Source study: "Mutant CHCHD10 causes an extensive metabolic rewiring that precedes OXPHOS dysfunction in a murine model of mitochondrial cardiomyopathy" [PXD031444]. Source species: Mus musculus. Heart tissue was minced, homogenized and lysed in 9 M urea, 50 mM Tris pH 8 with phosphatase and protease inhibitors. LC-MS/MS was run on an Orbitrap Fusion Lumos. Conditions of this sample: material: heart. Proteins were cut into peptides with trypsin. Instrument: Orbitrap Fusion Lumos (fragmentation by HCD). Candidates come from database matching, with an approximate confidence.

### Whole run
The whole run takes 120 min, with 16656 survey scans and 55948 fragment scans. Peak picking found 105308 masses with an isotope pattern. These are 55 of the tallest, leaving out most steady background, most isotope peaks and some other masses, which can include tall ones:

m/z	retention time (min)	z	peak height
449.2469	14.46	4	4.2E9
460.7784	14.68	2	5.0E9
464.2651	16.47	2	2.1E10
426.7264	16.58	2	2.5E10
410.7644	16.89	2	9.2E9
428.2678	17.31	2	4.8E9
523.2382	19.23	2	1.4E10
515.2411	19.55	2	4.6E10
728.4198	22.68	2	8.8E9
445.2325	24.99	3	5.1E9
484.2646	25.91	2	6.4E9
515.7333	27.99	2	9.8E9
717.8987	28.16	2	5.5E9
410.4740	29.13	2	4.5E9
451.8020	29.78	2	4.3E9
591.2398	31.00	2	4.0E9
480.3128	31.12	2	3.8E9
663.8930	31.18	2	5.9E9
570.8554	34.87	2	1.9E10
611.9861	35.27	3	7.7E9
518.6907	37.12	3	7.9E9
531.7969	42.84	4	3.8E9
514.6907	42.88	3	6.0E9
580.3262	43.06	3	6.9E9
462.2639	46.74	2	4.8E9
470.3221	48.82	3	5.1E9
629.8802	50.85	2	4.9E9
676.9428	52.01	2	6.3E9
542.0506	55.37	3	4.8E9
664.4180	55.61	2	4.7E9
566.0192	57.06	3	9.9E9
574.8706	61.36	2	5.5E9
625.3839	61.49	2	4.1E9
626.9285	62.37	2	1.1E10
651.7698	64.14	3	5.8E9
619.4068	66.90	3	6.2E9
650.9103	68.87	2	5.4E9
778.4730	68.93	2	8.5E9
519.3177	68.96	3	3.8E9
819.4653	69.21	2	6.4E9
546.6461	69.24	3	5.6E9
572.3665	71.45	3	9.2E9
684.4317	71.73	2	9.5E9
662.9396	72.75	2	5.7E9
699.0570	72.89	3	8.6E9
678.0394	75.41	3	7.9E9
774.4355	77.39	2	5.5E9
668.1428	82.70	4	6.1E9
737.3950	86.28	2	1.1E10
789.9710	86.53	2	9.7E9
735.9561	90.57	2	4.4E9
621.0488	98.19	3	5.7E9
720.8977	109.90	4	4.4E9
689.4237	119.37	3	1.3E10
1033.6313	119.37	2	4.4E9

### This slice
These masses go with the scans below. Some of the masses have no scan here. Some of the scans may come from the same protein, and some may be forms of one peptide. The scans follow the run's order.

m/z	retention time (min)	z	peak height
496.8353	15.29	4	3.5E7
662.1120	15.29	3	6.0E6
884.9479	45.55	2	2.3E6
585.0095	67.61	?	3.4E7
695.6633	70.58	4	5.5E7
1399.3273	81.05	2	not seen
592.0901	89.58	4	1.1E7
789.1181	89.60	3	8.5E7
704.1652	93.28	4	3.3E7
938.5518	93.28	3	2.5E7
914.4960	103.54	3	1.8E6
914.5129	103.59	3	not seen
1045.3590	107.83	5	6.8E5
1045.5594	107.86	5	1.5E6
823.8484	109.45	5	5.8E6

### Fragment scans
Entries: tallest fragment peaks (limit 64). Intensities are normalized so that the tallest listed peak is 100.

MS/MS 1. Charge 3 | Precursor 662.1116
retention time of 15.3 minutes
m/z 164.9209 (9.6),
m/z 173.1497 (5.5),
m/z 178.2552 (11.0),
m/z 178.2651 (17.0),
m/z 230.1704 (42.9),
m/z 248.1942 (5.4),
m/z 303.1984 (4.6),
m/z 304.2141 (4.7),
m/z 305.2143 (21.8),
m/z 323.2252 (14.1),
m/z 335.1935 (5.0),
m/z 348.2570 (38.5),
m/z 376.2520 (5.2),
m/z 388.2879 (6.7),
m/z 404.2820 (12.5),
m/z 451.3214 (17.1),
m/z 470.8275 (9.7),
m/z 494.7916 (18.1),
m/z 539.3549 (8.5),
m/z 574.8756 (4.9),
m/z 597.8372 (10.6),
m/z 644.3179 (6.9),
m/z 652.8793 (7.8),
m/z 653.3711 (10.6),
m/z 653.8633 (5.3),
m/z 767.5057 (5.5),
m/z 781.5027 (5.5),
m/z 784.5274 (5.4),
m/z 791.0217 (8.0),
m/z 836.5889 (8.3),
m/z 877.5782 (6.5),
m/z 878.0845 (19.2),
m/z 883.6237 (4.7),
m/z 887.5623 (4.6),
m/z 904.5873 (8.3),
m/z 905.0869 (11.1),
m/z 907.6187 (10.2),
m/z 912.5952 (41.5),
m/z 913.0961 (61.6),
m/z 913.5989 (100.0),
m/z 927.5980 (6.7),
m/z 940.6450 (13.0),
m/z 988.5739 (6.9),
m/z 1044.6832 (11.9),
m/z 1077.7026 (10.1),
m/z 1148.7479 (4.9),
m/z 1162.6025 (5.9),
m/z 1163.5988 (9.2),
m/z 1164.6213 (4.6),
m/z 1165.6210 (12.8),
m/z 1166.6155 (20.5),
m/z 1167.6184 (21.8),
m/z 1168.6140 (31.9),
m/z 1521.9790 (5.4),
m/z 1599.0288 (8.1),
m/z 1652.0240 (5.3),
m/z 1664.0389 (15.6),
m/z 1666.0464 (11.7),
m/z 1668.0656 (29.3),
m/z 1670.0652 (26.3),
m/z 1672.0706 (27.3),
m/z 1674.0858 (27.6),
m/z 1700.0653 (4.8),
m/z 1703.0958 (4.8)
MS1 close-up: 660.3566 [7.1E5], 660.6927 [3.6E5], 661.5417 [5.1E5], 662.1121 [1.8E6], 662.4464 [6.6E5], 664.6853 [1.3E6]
Peak assignments:
y1 +K[TMTpro]: 451.3214
y2 +K[TMTpro]: 883.6237
y3 +G: 940.6450
y3++: 470.8275
y4 +H: 1077.7026
y4++: 539.3549
y5 +A: 1148.7479
y5++: 574.8756
y6++ +K[TMTpro]: 791.0217
b1 +[TMTpro]-V: 404.2820
b2 +K[TMTpro]: 836.5889
b3 +A: 907.6187
b4 +H: 1044.6832
b6++ +GK[TMTpro]: 767.5057
intact tag: 305.2143
Candidate sequences:
* [TMTpro]-VK[TMTpro]AHGK[TMTpro]K[TMTpro], 0.90
Source protein: Hemoglobin subunit beta-1 (Hbb-b1, P02088) (or a close relative)

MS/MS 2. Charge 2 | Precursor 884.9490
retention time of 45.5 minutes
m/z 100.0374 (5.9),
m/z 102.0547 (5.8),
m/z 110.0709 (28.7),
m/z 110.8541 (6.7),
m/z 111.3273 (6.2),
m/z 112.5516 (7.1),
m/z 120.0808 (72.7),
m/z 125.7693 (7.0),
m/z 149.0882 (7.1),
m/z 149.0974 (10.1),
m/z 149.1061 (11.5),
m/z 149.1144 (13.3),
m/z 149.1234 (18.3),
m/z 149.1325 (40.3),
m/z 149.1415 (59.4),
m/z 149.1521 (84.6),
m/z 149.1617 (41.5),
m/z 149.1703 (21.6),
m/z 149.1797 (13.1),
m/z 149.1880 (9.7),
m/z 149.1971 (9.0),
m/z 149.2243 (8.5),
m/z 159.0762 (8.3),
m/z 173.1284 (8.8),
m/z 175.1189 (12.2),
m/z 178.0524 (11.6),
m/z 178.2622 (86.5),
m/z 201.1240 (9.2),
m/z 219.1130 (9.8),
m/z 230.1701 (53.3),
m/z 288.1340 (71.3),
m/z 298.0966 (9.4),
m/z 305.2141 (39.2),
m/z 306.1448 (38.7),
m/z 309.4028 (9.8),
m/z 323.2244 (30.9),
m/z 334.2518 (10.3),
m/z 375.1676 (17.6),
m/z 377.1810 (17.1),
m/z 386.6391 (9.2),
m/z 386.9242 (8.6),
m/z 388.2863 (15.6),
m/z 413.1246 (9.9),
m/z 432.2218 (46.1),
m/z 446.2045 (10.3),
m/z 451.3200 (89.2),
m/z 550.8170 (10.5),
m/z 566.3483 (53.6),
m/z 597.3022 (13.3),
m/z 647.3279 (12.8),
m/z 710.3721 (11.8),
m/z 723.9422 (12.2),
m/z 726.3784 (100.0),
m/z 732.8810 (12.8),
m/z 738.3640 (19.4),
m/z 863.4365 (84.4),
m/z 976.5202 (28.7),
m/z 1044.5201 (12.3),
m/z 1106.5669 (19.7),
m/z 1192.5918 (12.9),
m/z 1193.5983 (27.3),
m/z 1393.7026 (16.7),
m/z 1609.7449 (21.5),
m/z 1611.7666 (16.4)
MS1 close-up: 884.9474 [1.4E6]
Peak assignments:
y1 +K[TMTpro]: 451.3200
y2 +D: 566.3483
y3 +C[Carbamidomethyl]: 726.3784
y4 +H: 863.4365
y5 +L: 976.5202
y7 +SE: 1192.5918
b2 +GT: 159.0762
b3 +F: 306.1448
b4 +A: 377.1810
b3-H2O: 288.1340
b5-H2O: 446.2045
int(HC[Carbamidomethyl]D): 413.1246
imm. E: 102.0547
imm. H: 110.0709
imm. F: 120.0808
intact tag: 305.2141
Candidate sequences:
* GTFASLSELHC[Carbamidomethyl]DK[TMTpro], 0.99
Source protein: Hemoglobin subunit beta-1 (Hbb-b1, P02088) (or a close relative)

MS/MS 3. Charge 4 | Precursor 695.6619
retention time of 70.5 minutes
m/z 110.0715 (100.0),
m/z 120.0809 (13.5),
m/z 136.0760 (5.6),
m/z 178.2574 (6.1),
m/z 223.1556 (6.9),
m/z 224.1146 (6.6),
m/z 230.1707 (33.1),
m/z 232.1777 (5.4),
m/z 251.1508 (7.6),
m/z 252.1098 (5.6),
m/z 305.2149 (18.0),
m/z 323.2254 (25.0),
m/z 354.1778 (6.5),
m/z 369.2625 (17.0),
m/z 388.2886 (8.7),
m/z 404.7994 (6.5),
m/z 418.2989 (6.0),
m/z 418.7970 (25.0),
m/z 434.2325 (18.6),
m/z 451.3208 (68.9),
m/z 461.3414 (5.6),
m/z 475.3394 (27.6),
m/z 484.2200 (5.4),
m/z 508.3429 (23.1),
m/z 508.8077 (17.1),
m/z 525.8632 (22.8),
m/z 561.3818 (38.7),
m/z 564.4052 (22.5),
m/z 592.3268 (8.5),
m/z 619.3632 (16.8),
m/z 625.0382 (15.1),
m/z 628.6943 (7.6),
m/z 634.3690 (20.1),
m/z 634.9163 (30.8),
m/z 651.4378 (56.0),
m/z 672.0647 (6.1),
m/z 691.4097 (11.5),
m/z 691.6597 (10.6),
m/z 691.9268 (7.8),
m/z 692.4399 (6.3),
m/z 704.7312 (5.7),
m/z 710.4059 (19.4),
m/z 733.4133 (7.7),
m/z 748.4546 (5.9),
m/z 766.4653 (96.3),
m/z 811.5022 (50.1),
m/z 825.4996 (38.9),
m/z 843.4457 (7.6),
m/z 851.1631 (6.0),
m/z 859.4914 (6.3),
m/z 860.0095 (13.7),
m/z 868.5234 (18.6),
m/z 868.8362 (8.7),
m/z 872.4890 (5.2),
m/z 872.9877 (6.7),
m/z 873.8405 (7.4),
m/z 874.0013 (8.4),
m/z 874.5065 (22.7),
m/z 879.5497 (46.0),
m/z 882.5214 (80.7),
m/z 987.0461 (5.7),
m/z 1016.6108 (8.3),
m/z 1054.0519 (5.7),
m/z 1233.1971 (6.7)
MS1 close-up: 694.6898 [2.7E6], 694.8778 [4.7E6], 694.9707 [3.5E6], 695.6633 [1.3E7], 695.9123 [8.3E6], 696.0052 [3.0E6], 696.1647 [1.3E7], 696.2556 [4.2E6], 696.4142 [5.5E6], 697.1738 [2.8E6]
Peak assignments:
y1 +K[TMTpro]: 451.3208
y2 +L: 564.4052
y3 +S: 651.4378
y4 +D: 766.4653
y5 +L: 879.5497
y6 +H: 1016.6108
y6++: 508.8077
b1++ +[TMTpro]-K[TMTpro]: 369.2625
b2++ +V: 418.7970
b3++ +I: 475.3394
b4++ +T: 525.8632
b5++ +A: 561.3818
b6++ +F: 634.9163
b10++: 825.4996
b11++ +N: 882.5214
b12+++ +H: 634.3690
b13+++ +L: 672.0647
b14+++ +D: 710.4059
y4-H2O: 748.4546
b11-NH3++: 874.0013
precursor-NH3++++: 691.4097
int(HL-CO): 223.1556
int(NH-CO): 224.1146
int(HL): 251.1508
int(NH): 252.1098
imm. H: 110.0715
imm. F: 120.0809
intact tag: 305.2149
precursor-NH3++++ isotope: 691.6597
Candidate sequences:
* [TMTpro]-K[TMTpro]VITAFND[Dehydrated]GLNHLDSLK[TMTpro], 0.85
Source protein: Hemoglobin subunit beta-1 (Hbb-b1, P02088) (or a close relative)

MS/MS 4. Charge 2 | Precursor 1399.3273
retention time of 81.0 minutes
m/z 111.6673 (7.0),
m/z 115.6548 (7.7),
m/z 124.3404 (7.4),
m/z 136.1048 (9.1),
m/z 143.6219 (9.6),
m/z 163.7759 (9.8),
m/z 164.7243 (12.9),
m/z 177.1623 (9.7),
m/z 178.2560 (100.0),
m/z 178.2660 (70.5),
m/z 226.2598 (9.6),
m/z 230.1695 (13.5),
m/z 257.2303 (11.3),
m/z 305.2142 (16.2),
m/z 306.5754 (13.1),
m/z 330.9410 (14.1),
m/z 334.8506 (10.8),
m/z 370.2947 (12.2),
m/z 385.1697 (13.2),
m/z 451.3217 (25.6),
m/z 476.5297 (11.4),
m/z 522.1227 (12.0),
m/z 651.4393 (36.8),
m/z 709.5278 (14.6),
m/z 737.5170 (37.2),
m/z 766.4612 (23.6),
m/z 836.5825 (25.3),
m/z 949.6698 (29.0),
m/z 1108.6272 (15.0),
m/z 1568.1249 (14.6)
Compared with scan 3, this peptide measures about 18.02 Da heavier. The peaks in common include scan 3's y1, y3 and y4.
Peak assignments:
y1 +K[TMTpro]: 451.3217
y3 +SL: 651.4393
y4 +D: 766.4612
b1 +[TMTpro]-K[TMTpro]: 737.5170
b2 +V: 836.5825
b3 +I: 949.6698
b15-H2O++: 1108.6272
a1: 709.5278
intact tag: 305.2142
Candidate sequences:
* [TMTpro]-K[TMTpro]VITAFNDGLNHLDSLK[TMTpro], 0.90
Source protein: Hemoglobin subunit beta-1 (Hbb-b1, P02088) (or a close relative)

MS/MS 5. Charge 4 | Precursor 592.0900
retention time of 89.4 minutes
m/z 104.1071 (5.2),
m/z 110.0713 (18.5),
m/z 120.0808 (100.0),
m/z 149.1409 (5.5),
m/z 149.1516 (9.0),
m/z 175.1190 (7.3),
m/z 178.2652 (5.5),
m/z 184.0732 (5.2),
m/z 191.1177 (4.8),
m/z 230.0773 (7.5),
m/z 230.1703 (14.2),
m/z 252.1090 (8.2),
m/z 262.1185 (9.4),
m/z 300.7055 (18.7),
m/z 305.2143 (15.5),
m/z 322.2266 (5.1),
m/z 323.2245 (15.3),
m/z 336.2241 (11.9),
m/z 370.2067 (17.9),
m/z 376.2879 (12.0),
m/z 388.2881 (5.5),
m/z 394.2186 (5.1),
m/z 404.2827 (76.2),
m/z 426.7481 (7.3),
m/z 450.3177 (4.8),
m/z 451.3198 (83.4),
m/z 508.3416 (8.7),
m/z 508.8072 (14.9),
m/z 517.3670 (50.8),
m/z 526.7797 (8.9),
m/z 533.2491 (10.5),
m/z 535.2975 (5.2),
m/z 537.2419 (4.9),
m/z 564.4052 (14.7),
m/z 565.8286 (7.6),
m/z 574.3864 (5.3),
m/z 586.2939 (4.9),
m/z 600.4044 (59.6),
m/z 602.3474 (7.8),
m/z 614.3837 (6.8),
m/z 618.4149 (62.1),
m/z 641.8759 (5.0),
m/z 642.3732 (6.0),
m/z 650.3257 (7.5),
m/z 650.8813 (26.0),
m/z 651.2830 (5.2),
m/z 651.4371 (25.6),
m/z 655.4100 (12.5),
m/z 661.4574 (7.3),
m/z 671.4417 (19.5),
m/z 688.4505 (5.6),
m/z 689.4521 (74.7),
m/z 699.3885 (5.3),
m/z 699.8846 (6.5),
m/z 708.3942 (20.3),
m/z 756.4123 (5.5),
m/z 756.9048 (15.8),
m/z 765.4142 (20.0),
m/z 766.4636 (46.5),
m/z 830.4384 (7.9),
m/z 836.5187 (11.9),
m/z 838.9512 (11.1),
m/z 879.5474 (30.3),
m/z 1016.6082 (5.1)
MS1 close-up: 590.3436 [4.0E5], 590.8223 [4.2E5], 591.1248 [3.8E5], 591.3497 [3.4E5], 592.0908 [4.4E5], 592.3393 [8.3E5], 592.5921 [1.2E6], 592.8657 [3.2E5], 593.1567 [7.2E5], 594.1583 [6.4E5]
Relative to scan 4, the neutral mass is about 432.31 Da lighter. Shared peaks include that scan's y1, y3 and y4. Moved by the same mass: scan 4's b2 to 404.2827 (b1 here), b3 to 517.3670 (b2 here).
Peak assignments:
y1 +K[TMTpro]: 451.3198
y2 +L: 564.4052
y3 +S: 651.4371
y4 +D: 766.4636
y5 +L: 879.5474
y6 +H: 1016.6082
y6++: 508.8072
y7++ +N: 565.8286
y9++ +GL: 650.8813
y10++ +D: 708.3942
y11++ +N: 765.4142
y12++ +F: 838.9512
b1 +[TMTpro]-V: 404.2827
b2 +I: 517.3670
b3 +T: 618.4149
b4 +A: 689.4521
b5 +F: 836.5187
y9-H2O++: 641.8759
y9-NH3++: 642.3732
y10-H2O++: 699.3885
y10-NH3++: 699.8846
y11-H2O++: 756.4123
y11-NH3++: 756.9048
y12-NH3++: 830.4384
b3-H2O: 600.4044
b4-H2O: 671.4417
a1: 376.2879
a4: 661.4574
int(ND): 230.0773
int(NH): 252.1090
int(FN): 262.1185
imm. H: 110.0713
imm. F: 120.0808
intact tag: 305.2143
Candidate sequences:
* [TMTpro]-VITAFNDGLNHLDSLK[TMTpro], 0.99
Source protein: Hemoglobin subunit beta-1 (Hbb-b1, P02088) (or a close relative)

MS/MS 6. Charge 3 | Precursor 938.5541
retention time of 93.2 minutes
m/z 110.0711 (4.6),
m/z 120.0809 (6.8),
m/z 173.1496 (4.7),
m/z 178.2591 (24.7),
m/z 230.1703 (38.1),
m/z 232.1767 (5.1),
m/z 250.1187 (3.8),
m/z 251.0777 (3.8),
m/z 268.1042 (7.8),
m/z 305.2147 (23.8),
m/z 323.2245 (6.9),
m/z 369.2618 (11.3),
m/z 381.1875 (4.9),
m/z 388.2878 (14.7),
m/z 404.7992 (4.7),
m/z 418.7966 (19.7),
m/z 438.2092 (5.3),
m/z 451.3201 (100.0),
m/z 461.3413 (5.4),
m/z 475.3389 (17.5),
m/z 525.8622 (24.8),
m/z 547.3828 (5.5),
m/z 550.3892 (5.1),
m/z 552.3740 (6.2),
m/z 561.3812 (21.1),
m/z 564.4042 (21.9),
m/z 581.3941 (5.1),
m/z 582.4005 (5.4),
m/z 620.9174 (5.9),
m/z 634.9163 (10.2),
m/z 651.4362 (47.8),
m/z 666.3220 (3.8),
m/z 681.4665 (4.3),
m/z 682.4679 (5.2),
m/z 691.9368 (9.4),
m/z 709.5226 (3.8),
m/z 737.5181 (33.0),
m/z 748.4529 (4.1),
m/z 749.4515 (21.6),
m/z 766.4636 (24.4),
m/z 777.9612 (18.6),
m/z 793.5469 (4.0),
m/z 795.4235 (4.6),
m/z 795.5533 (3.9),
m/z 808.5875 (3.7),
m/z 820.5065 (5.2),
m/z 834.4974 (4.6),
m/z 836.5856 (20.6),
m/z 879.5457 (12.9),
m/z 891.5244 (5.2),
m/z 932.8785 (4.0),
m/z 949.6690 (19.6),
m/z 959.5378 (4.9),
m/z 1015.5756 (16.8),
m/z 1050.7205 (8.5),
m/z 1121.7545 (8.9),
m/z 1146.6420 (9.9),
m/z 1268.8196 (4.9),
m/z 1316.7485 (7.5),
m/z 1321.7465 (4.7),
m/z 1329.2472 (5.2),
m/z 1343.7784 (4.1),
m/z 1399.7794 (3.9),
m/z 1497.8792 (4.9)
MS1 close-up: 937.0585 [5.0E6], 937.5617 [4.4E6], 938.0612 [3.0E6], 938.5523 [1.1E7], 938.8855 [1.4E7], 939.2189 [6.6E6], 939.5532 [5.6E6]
Against scan 4, this peptide measures about 16.00 Da heavier. Shared peaks include scan 4's b1, b2, b3, y1, y3 and y4.
Peak assignments:
y1 +K[TMTpro]: 451.3201
y2 +L: 564.4042
y3 +S: 651.4362
y4 +D: 766.4636
y5 +L: 879.5457
y7 +NH[Oxidation]: 1146.6420
y9 +GL: 1316.7485
b1 +[TMTpro]-K[TMTpro]: 737.5181
b1++: 369.2618
b2 +V: 836.5856
b2++: 418.7966
b3 +I: 949.6690
b3++: 475.3389
b4 +T: 1050.7205
b4++: 525.8622
b5 +A: 1121.7545
b5++: 561.3812
b6 +F: 1268.8196
b6++: 634.9163
b7++ +N: 691.9368
b8++ +D: 749.4515
b9++ +G: 777.9612
b10++ +L: 834.4974
b11++ +N: 891.5244
y2-NH3: 547.3828
y4-H2O: 748.4529
y6-NH3: 1015.5756
b5-H2O++: 552.3740
b12-NH3++: 959.5378
a1: 709.5226
a2: 808.5875
precursor-NH3+++: 932.8785
int(NH[Oxidation]): 268.1042
int(LNH[Oxidation]): 381.1875
int(GLNH[Oxidation]): 438.2092
imm. H: 110.0711
imm. F: 120.0809
intact tag: 305.2147
Candidate sequences:
* [TMTpro]-K[TMTpro]VITAFNDGLNH[Oxidation]LDSLK[TMTpro], 0.90
Source protein: Hemoglobin subunit beta-1 (Hbb-b1, P02088) (or a close relative)

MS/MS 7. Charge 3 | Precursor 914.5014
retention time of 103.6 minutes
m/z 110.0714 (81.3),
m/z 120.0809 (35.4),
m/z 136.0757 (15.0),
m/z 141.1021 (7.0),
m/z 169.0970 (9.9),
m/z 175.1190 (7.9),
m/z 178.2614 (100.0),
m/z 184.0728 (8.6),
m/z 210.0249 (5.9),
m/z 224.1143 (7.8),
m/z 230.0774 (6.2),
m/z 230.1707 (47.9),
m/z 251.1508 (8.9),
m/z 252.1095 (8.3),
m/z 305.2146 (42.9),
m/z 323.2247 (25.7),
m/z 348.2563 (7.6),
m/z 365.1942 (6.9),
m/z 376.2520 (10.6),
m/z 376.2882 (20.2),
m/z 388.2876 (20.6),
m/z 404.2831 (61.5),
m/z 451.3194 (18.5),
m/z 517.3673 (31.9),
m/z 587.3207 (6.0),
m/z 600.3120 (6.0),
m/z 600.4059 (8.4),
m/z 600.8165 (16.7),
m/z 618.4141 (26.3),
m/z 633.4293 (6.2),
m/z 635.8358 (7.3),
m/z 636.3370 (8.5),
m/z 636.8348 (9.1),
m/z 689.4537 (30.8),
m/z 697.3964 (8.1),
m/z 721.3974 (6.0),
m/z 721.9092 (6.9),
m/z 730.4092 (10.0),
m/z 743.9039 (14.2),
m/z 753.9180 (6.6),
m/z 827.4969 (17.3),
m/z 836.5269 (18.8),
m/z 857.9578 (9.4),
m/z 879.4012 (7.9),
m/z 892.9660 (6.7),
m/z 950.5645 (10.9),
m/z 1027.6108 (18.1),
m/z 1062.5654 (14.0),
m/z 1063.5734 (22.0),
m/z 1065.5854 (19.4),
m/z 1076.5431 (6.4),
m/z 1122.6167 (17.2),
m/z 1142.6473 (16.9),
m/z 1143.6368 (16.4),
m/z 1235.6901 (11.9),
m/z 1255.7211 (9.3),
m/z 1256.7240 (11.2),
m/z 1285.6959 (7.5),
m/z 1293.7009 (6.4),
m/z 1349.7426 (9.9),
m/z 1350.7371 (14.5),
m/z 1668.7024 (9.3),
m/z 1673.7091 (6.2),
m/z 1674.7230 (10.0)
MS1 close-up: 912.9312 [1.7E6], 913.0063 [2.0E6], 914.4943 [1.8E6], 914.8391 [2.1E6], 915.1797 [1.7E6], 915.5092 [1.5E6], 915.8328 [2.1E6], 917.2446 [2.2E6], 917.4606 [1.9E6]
Against scan 5, this peptide measures about 376.15 Da heavier. The peaks in common include scan 5's b1, b2, b3, b4 and b5. Moved by the same mass, divided by the ion's charge: scan 5's y3 to 1027.6108 (y7 here), y5 to 1255.7211 (y9 here), y7++ to 753.9180 (y11++ here).
Peak assignments:
y5: 827.4969
y7 +SL: 1027.6108
y8 +D: 1142.6473
y9 +L: 1255.7211
y11++ +NH: 753.9180
y17++: 1062.5654
b1 +[TMTpro]-V: 404.2831
b2 +I: 517.3673
b3 +T: 618.4141
b4 +A: 689.4537
b5 +F: 836.5269
b6 +N: 950.5645
b7 +D: 1065.5854
b8 +G: 1122.6167
b9 +L: 1235.6901
b10 +N: 1349.7426
b11++ +H: 743.9039
b13++ +LD: 857.9578
b3-H2O: 600.4059
b14-NH3++: 892.9660
a1: 376.2882
int(NH-CO): 224.1143
int(ND): 230.0774
int(HL): 251.1508
int(NH): 252.1095
int(LNH): 365.1942
int(SLK[TMTpro]): 633.4293
imm. H: 110.0714
imm. F: 120.0809
intact tag: 305.2146
y9 isotope: 1256.7240
b10 isotope: 1350.7371
Candidate sequences:
* [TMTpro]-VITAFNDGLNHLDSLK[TMTpro]GTFA, 0.90
Source protein: Hemoglobin subunit beta-1 (Hbb-b1, P02088) (or a close relative)

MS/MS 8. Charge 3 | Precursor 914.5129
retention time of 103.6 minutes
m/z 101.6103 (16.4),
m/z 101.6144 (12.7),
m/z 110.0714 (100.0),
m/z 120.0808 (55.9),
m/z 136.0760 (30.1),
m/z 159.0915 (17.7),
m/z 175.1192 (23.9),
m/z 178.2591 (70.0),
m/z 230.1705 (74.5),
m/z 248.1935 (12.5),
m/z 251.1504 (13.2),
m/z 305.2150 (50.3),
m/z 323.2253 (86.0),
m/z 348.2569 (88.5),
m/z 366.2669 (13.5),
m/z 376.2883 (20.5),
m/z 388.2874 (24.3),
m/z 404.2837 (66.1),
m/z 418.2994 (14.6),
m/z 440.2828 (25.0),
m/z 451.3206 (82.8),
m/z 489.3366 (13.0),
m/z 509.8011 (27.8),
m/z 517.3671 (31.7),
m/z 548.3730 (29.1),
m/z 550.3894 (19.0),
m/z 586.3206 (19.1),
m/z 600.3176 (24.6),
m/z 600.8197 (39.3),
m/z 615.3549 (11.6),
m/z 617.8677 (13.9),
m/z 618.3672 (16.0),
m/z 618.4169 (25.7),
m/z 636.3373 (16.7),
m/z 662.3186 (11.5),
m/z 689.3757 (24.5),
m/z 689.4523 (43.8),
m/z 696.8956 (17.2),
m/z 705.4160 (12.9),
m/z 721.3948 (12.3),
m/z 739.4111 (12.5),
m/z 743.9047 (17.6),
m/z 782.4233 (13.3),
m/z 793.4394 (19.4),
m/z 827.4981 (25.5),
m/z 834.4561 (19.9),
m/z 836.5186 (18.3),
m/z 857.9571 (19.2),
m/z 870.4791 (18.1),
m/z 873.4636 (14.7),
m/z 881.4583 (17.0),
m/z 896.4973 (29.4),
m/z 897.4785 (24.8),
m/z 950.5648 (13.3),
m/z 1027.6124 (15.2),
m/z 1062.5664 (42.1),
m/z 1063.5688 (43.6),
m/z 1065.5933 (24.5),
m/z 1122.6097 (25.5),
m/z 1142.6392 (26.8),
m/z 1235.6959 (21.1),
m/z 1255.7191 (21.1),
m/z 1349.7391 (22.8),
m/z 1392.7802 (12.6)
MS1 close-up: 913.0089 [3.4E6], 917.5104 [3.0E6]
The same precursor as scan 7 and at about the same time. The peaks in common include that scan's b10, b11++, b13++, y5, y7, y8, y9 and y17++.
Peak assignments:
y5: 827.4981
y7 +SL: 1027.6124
y8 +D: 1142.6392
y9 +L: 1255.7191
y10 +H: 1392.7802
y10++: 696.8956
y17++: 1062.5664
b1 +[TMTpro]-V: 404.2837
b2 +I: 517.3671
b3 +T: 618.4169
b4 +A: 689.4523
b5 +F: 836.5186
b6 +N: 950.5648
b7 +D: 1065.5933
b8 +G: 1122.6097
b9 +L: 1235.6959
b10 +N: 1349.7391
b11++ +H: 743.9047
b13++ +LD: 857.9571
a1: 376.2883
imm. H: 110.0714
imm. F: 120.0808
intact tag: 305.2150
Candidate sequences:
* [TMTpro]-VITAFNDGLNHLDSLK[TMTpro]GTFA, 0.99
Source protein: Hemoglobin subunit beta-1 (Hbb-b1, P02088) (or a close relative)

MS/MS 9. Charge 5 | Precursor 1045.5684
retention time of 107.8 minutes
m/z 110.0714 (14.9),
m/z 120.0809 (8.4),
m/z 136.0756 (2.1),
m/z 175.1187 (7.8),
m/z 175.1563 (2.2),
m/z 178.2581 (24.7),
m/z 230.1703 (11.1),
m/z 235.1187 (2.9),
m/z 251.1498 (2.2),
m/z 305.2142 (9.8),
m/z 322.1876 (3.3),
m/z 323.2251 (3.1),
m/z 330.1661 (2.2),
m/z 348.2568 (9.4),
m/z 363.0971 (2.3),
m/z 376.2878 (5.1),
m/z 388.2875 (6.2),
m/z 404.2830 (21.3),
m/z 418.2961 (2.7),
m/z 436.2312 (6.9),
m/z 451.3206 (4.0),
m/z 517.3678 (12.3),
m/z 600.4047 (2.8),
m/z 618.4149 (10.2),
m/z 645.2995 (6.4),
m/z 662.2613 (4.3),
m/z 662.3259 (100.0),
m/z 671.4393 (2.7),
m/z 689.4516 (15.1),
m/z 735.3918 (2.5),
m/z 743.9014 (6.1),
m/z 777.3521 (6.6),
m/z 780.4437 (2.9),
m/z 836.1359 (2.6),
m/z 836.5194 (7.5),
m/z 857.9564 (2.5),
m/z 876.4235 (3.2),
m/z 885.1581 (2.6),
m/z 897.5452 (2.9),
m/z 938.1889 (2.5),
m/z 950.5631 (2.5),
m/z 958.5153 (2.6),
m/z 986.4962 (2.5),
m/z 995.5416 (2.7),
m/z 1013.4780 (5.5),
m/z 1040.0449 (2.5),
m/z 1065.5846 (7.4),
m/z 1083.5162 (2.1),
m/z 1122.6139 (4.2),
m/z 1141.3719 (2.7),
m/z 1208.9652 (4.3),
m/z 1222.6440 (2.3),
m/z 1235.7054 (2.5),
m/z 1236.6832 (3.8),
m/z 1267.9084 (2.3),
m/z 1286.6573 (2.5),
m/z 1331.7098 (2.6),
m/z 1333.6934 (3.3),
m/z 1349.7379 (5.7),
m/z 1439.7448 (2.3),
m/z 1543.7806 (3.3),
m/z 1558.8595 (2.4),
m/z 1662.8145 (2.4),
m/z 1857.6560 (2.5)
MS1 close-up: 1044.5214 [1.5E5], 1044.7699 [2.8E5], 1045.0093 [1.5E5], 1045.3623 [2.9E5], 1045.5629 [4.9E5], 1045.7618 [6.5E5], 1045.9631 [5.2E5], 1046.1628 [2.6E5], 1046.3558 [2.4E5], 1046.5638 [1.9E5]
Peak assignments:
y1 +R: 175.1187
y2 +F: 322.1876
y3 +N: 436.2312
y5 +PE: 662.3259
y6 +D: 777.3521
y7 +V: 876.4235
y8 +H: 1013.4780
y10 +K[TMTpro]L: 1558.8595
b1 +[TMTpro]-V: 404.2830
b2 +I: 517.3678
b3 +T: 618.4149
b4 +A: 689.4516
b5 +F: 836.5194
b6 +N: 950.5631
b7 +D: 1065.5846
b8 +G: 1122.6139
b9 +L: 1235.7054
b10 +N: 1349.7379
b11++ +H: 743.9014
b13++ +LD: 857.9564
y5-NH3: 645.2995
b3-H2O: 600.4047
b4-H2O: 671.4393
b11-NH3++: 735.3918
a1: 376.2878
int(HL): 251.1498
int(LSE): 330.1661
imm. H: 110.0714
imm. F: 120.0809
intact tag: 305.2142
Candidate sequences:
* [TMTpro]-VITAFNDGLNHLDSLK[TMTpro]GTFASLSELHC[Carbamidomethyl]DK[TMTpro]LHVDPENFR picked at isotope +1, 0.90
Source protein: Hemoglobin subunit beta-1 (Hbb-b1, P02088) (or a close relative)

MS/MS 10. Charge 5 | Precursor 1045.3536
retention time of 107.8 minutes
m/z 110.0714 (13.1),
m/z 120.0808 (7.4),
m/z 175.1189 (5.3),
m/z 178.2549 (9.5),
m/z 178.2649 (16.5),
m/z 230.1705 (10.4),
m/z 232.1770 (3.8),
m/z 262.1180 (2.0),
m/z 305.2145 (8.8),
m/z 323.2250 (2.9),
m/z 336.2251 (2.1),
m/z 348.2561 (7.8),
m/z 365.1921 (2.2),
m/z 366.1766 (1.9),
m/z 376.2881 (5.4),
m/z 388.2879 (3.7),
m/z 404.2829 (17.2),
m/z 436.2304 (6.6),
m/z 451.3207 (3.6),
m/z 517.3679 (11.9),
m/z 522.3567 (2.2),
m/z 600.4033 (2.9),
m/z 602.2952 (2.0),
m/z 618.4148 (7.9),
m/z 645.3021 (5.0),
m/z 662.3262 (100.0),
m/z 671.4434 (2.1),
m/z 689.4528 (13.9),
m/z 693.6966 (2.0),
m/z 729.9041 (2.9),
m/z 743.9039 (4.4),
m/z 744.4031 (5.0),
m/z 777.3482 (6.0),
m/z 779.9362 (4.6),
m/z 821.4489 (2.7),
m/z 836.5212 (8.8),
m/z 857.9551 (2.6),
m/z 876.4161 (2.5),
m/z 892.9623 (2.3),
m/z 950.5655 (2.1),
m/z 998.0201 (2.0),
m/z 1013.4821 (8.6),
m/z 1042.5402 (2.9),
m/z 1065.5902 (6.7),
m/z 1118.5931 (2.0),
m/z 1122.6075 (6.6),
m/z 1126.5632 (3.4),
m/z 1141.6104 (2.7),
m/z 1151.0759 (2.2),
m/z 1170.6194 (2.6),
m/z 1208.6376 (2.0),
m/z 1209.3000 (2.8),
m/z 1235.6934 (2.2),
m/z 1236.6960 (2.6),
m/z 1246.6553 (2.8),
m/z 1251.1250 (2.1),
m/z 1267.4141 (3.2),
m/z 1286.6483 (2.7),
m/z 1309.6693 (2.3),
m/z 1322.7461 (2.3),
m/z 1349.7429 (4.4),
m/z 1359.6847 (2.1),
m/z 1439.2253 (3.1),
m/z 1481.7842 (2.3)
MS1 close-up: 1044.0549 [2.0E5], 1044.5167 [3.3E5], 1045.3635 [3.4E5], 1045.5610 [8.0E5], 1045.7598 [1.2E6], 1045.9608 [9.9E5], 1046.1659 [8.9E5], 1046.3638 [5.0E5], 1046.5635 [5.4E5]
Relative to scan 8, this peptide measures about 2481.21 Da heavier. Recurring here: scan 8's b5, b6, b7, b8, b9, b10, b11++ and b13++.
Peak assignments:
y1 +R: 175.1189
y3 +NF: 436.2304
y5 +PE: 662.3262
y6 +D: 777.3482
y7 +V: 876.4161
y8 +H: 1013.4821
y9 +L: 1126.5632
y10++ +K[TMTpro]: 779.9362
y14++: 1042.5402
y20++: 1359.6847
y26+++: 1208.6376
b1 +[TMTpro]-V: 404.2829
b2 +I: 517.3679
b3 +T: 618.4148
b4 +A: 689.4528
b5 +F: 836.5212
b6 +N: 950.5655
b7 +D: 1065.5902
b8 +G: 1122.6075
b9 +L: 1235.6934
b10 +N: 1349.7429
b11++ +H: 743.9039
b13++ +LD: 857.9551
y5-NH3: 645.3021
b3-H2O: 600.4033
b4-H2O: 671.4434
b14-NH3++: 892.9623
a1: 376.2881
int(FN): 262.1180
int(LNH): 365.1921
int(HLD): 366.1766
int(C[Carbamidomethyl]DK[TMTpro]L): 821.4489
imm. H: 110.0714
imm. F: 120.0808
intact tag: 305.2145
b11++ isotope: 744.4031
b9 isotope: 1236.6960
Candidate sequences:
* [TMTpro]-VITAFNDGLNHLDSLK[TMTpro]GTFASLSELHC[Carbamidomethyl]DK[TMTpro]LHVDPENFR, 0.99
Source protein: Hemoglobin subunit beta-1 (Hbb-b1, P02088) (or a close relative)

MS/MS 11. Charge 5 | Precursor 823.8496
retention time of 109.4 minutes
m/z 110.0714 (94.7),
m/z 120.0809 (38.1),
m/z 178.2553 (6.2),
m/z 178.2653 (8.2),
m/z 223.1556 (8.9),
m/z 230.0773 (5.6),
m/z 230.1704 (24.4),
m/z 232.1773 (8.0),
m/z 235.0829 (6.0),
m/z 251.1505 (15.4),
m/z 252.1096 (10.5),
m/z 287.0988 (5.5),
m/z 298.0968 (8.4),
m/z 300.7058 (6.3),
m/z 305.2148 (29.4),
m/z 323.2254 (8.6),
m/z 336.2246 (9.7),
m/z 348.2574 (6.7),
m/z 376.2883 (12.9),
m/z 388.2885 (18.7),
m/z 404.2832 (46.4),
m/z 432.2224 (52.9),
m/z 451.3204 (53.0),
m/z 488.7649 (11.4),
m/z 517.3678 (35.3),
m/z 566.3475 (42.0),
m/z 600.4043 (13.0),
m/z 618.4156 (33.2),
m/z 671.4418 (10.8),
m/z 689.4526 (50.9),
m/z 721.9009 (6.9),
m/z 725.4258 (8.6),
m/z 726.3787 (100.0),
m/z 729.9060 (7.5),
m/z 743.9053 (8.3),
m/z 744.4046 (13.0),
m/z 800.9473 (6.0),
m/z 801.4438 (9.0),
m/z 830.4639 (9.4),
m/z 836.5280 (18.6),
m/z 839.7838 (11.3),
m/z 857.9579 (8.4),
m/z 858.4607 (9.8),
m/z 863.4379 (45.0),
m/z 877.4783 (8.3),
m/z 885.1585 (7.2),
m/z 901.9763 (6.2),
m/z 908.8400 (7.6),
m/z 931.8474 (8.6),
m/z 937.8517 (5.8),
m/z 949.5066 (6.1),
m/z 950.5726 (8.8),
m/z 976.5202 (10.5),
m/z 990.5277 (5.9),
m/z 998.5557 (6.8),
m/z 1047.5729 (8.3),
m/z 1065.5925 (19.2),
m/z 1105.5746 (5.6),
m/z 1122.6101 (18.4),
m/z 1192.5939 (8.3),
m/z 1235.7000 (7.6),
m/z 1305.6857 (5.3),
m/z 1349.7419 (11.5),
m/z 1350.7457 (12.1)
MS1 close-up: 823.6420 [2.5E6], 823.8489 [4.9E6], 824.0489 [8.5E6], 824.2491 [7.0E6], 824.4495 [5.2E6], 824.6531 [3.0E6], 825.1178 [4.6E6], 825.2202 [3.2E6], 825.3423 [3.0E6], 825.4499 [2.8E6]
Against scan 10, the neutral mass is about 1107.52 Da lighter. Shared peaks include scan 10's b5, b6, b7, b8, b9, b10, b11++ and b13++.
Peak assignments:
y1 +K[TMTpro]: 451.3204
y2 +D: 566.3475
y3 +C[Carbamidomethyl]: 726.3787
y4 +H: 863.4379
y4++: 432.2224
y5 +L: 976.5202
y5++: 488.7649
y6 +E: 1105.5746
y7 +S: 1192.5939
y8 +L: 1305.6857
b1 +[TMTpro]-V: 404.2832
b2 +I: 517.3678
b3 +T: 618.4156
b4 +A: 689.4526
b5 +F: 836.5280
b6 +N: 950.5726
b7 +D: 1065.5925
b8 +G: 1122.6101
b9 +L: 1235.7000
b10 +N: 1349.7419
b11++ +H: 743.9053
b13++ +LD: 857.9579
b3-H2O: 600.4043
b4-H2O: 671.4418
b7-H2O: 1047.5729
b15-NH3++: 949.5066
a1: 376.2883
int(HL-CO): 223.1556
int(ND): 230.0773
int(HL): 251.1505
int(NH): 252.1096
int(NDG): 287.0988
int(HC[Carbamidomethyl]): 298.0968
imm. H: 110.0714
imm. F: 120.0809
intact tag: 305.2148
b11++ isotope: 744.4046
b13++ isotope: 858.4607
b10 isotope: 1350.7457
Candidate sequences:
* [TMTpro]-VITAFNDGLNHLDSLK[TMTpro]GTFASLSELHC[Carbamidomethyl]DK[TMTpro], 0.99
Source protein: Hemoglobin subunit beta-1 (Hbb-b1, P02088) (or a close relative)

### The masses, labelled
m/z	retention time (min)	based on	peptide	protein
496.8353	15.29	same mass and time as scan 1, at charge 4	[TMTpro]-VK[TMTpro]AHGK[TMTpro]K[TMTpro]	Hbb-b1 (or a close relative)
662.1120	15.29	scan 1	[TMTpro]-VK[TMTpro]AHGK[TMTpro]K[TMTpro]	Hbb-b1 (or a close relative)
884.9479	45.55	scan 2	GTFASLSELHC[Carbamidomethyl]DK[TMTpro]	Hbb-b1 (or a close relative)
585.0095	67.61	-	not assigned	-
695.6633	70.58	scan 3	[TMTpro]-K[TMTpro]VITAFND[Dehydrated]GLNHLDSLK[TMTpro]	Hbb-b1 (or a close relative)
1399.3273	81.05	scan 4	[TMTpro]-K[TMTpro]VITAFNDGLNHLDSLK[TMTpro]	Hbb-b1 (or a close relative)
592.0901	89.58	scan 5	[TMTpro]-VITAFNDGLNHLDSLK[TMTpro]	Hbb-b1 (or a close relative)
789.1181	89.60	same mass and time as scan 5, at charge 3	[TMTpro]-VITAFNDGLNHLDSLK[TMTpro]	Hbb-b1 (or a close relative)
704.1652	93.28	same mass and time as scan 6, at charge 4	[TMTpro]-K[TMTpro]VITAFNDGLNH[Oxidation]LDSLK[TMTpro]	Hbb-b1 (or a close relative)
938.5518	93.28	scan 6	[TMTpro]-K[TMTpro]VITAFNDGLNH[Oxidation]LDSLK[TMTpro]	Hbb-b1 (or a close relative)
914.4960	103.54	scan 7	[TMTpro]-VITAFNDGLNHLDSLK[TMTpro]GTFA	Hbb-b1 (or a close relative)
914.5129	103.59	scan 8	[TMTpro]-VITAFNDGLNHLDSLK[TMTpro]GTFA	Hbb-b1 (or a close relative)
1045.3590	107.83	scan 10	[TMTpro]-VITAFNDGLNHLDSLK[TMTpro]GTFASLSELHC[Carbamidomethyl]DK[TMTpro]LHVDPENFR	Hbb-b1 (or a close relative)
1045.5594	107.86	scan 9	[TMTpro]-VITAFNDGLNHLDSLK[TMTpro]GTFASLSELHC[Carbamidomethyl]DK[TMTpro]LHVDPENFR picked at isotope +1	Hbb-b1 (or a close relative)
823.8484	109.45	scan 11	[TMTpro]-VITAFNDGLNHLDSLK[TMTpro]GTFASLSELHC[Carbamidomethyl]DK[TMTpro]	Hbb-b1 (or a close relative)

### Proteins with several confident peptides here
- Scans 1, 2, 3, 4, 5, 6, 7, 8, 9, 10 and 11: 7 peptides of Hemoglobin subunit beta-1 (Hbb-b1, P02088). These scans cover residues 61-105 of its 147 residues. 2 of the peptides could also come from a close relative.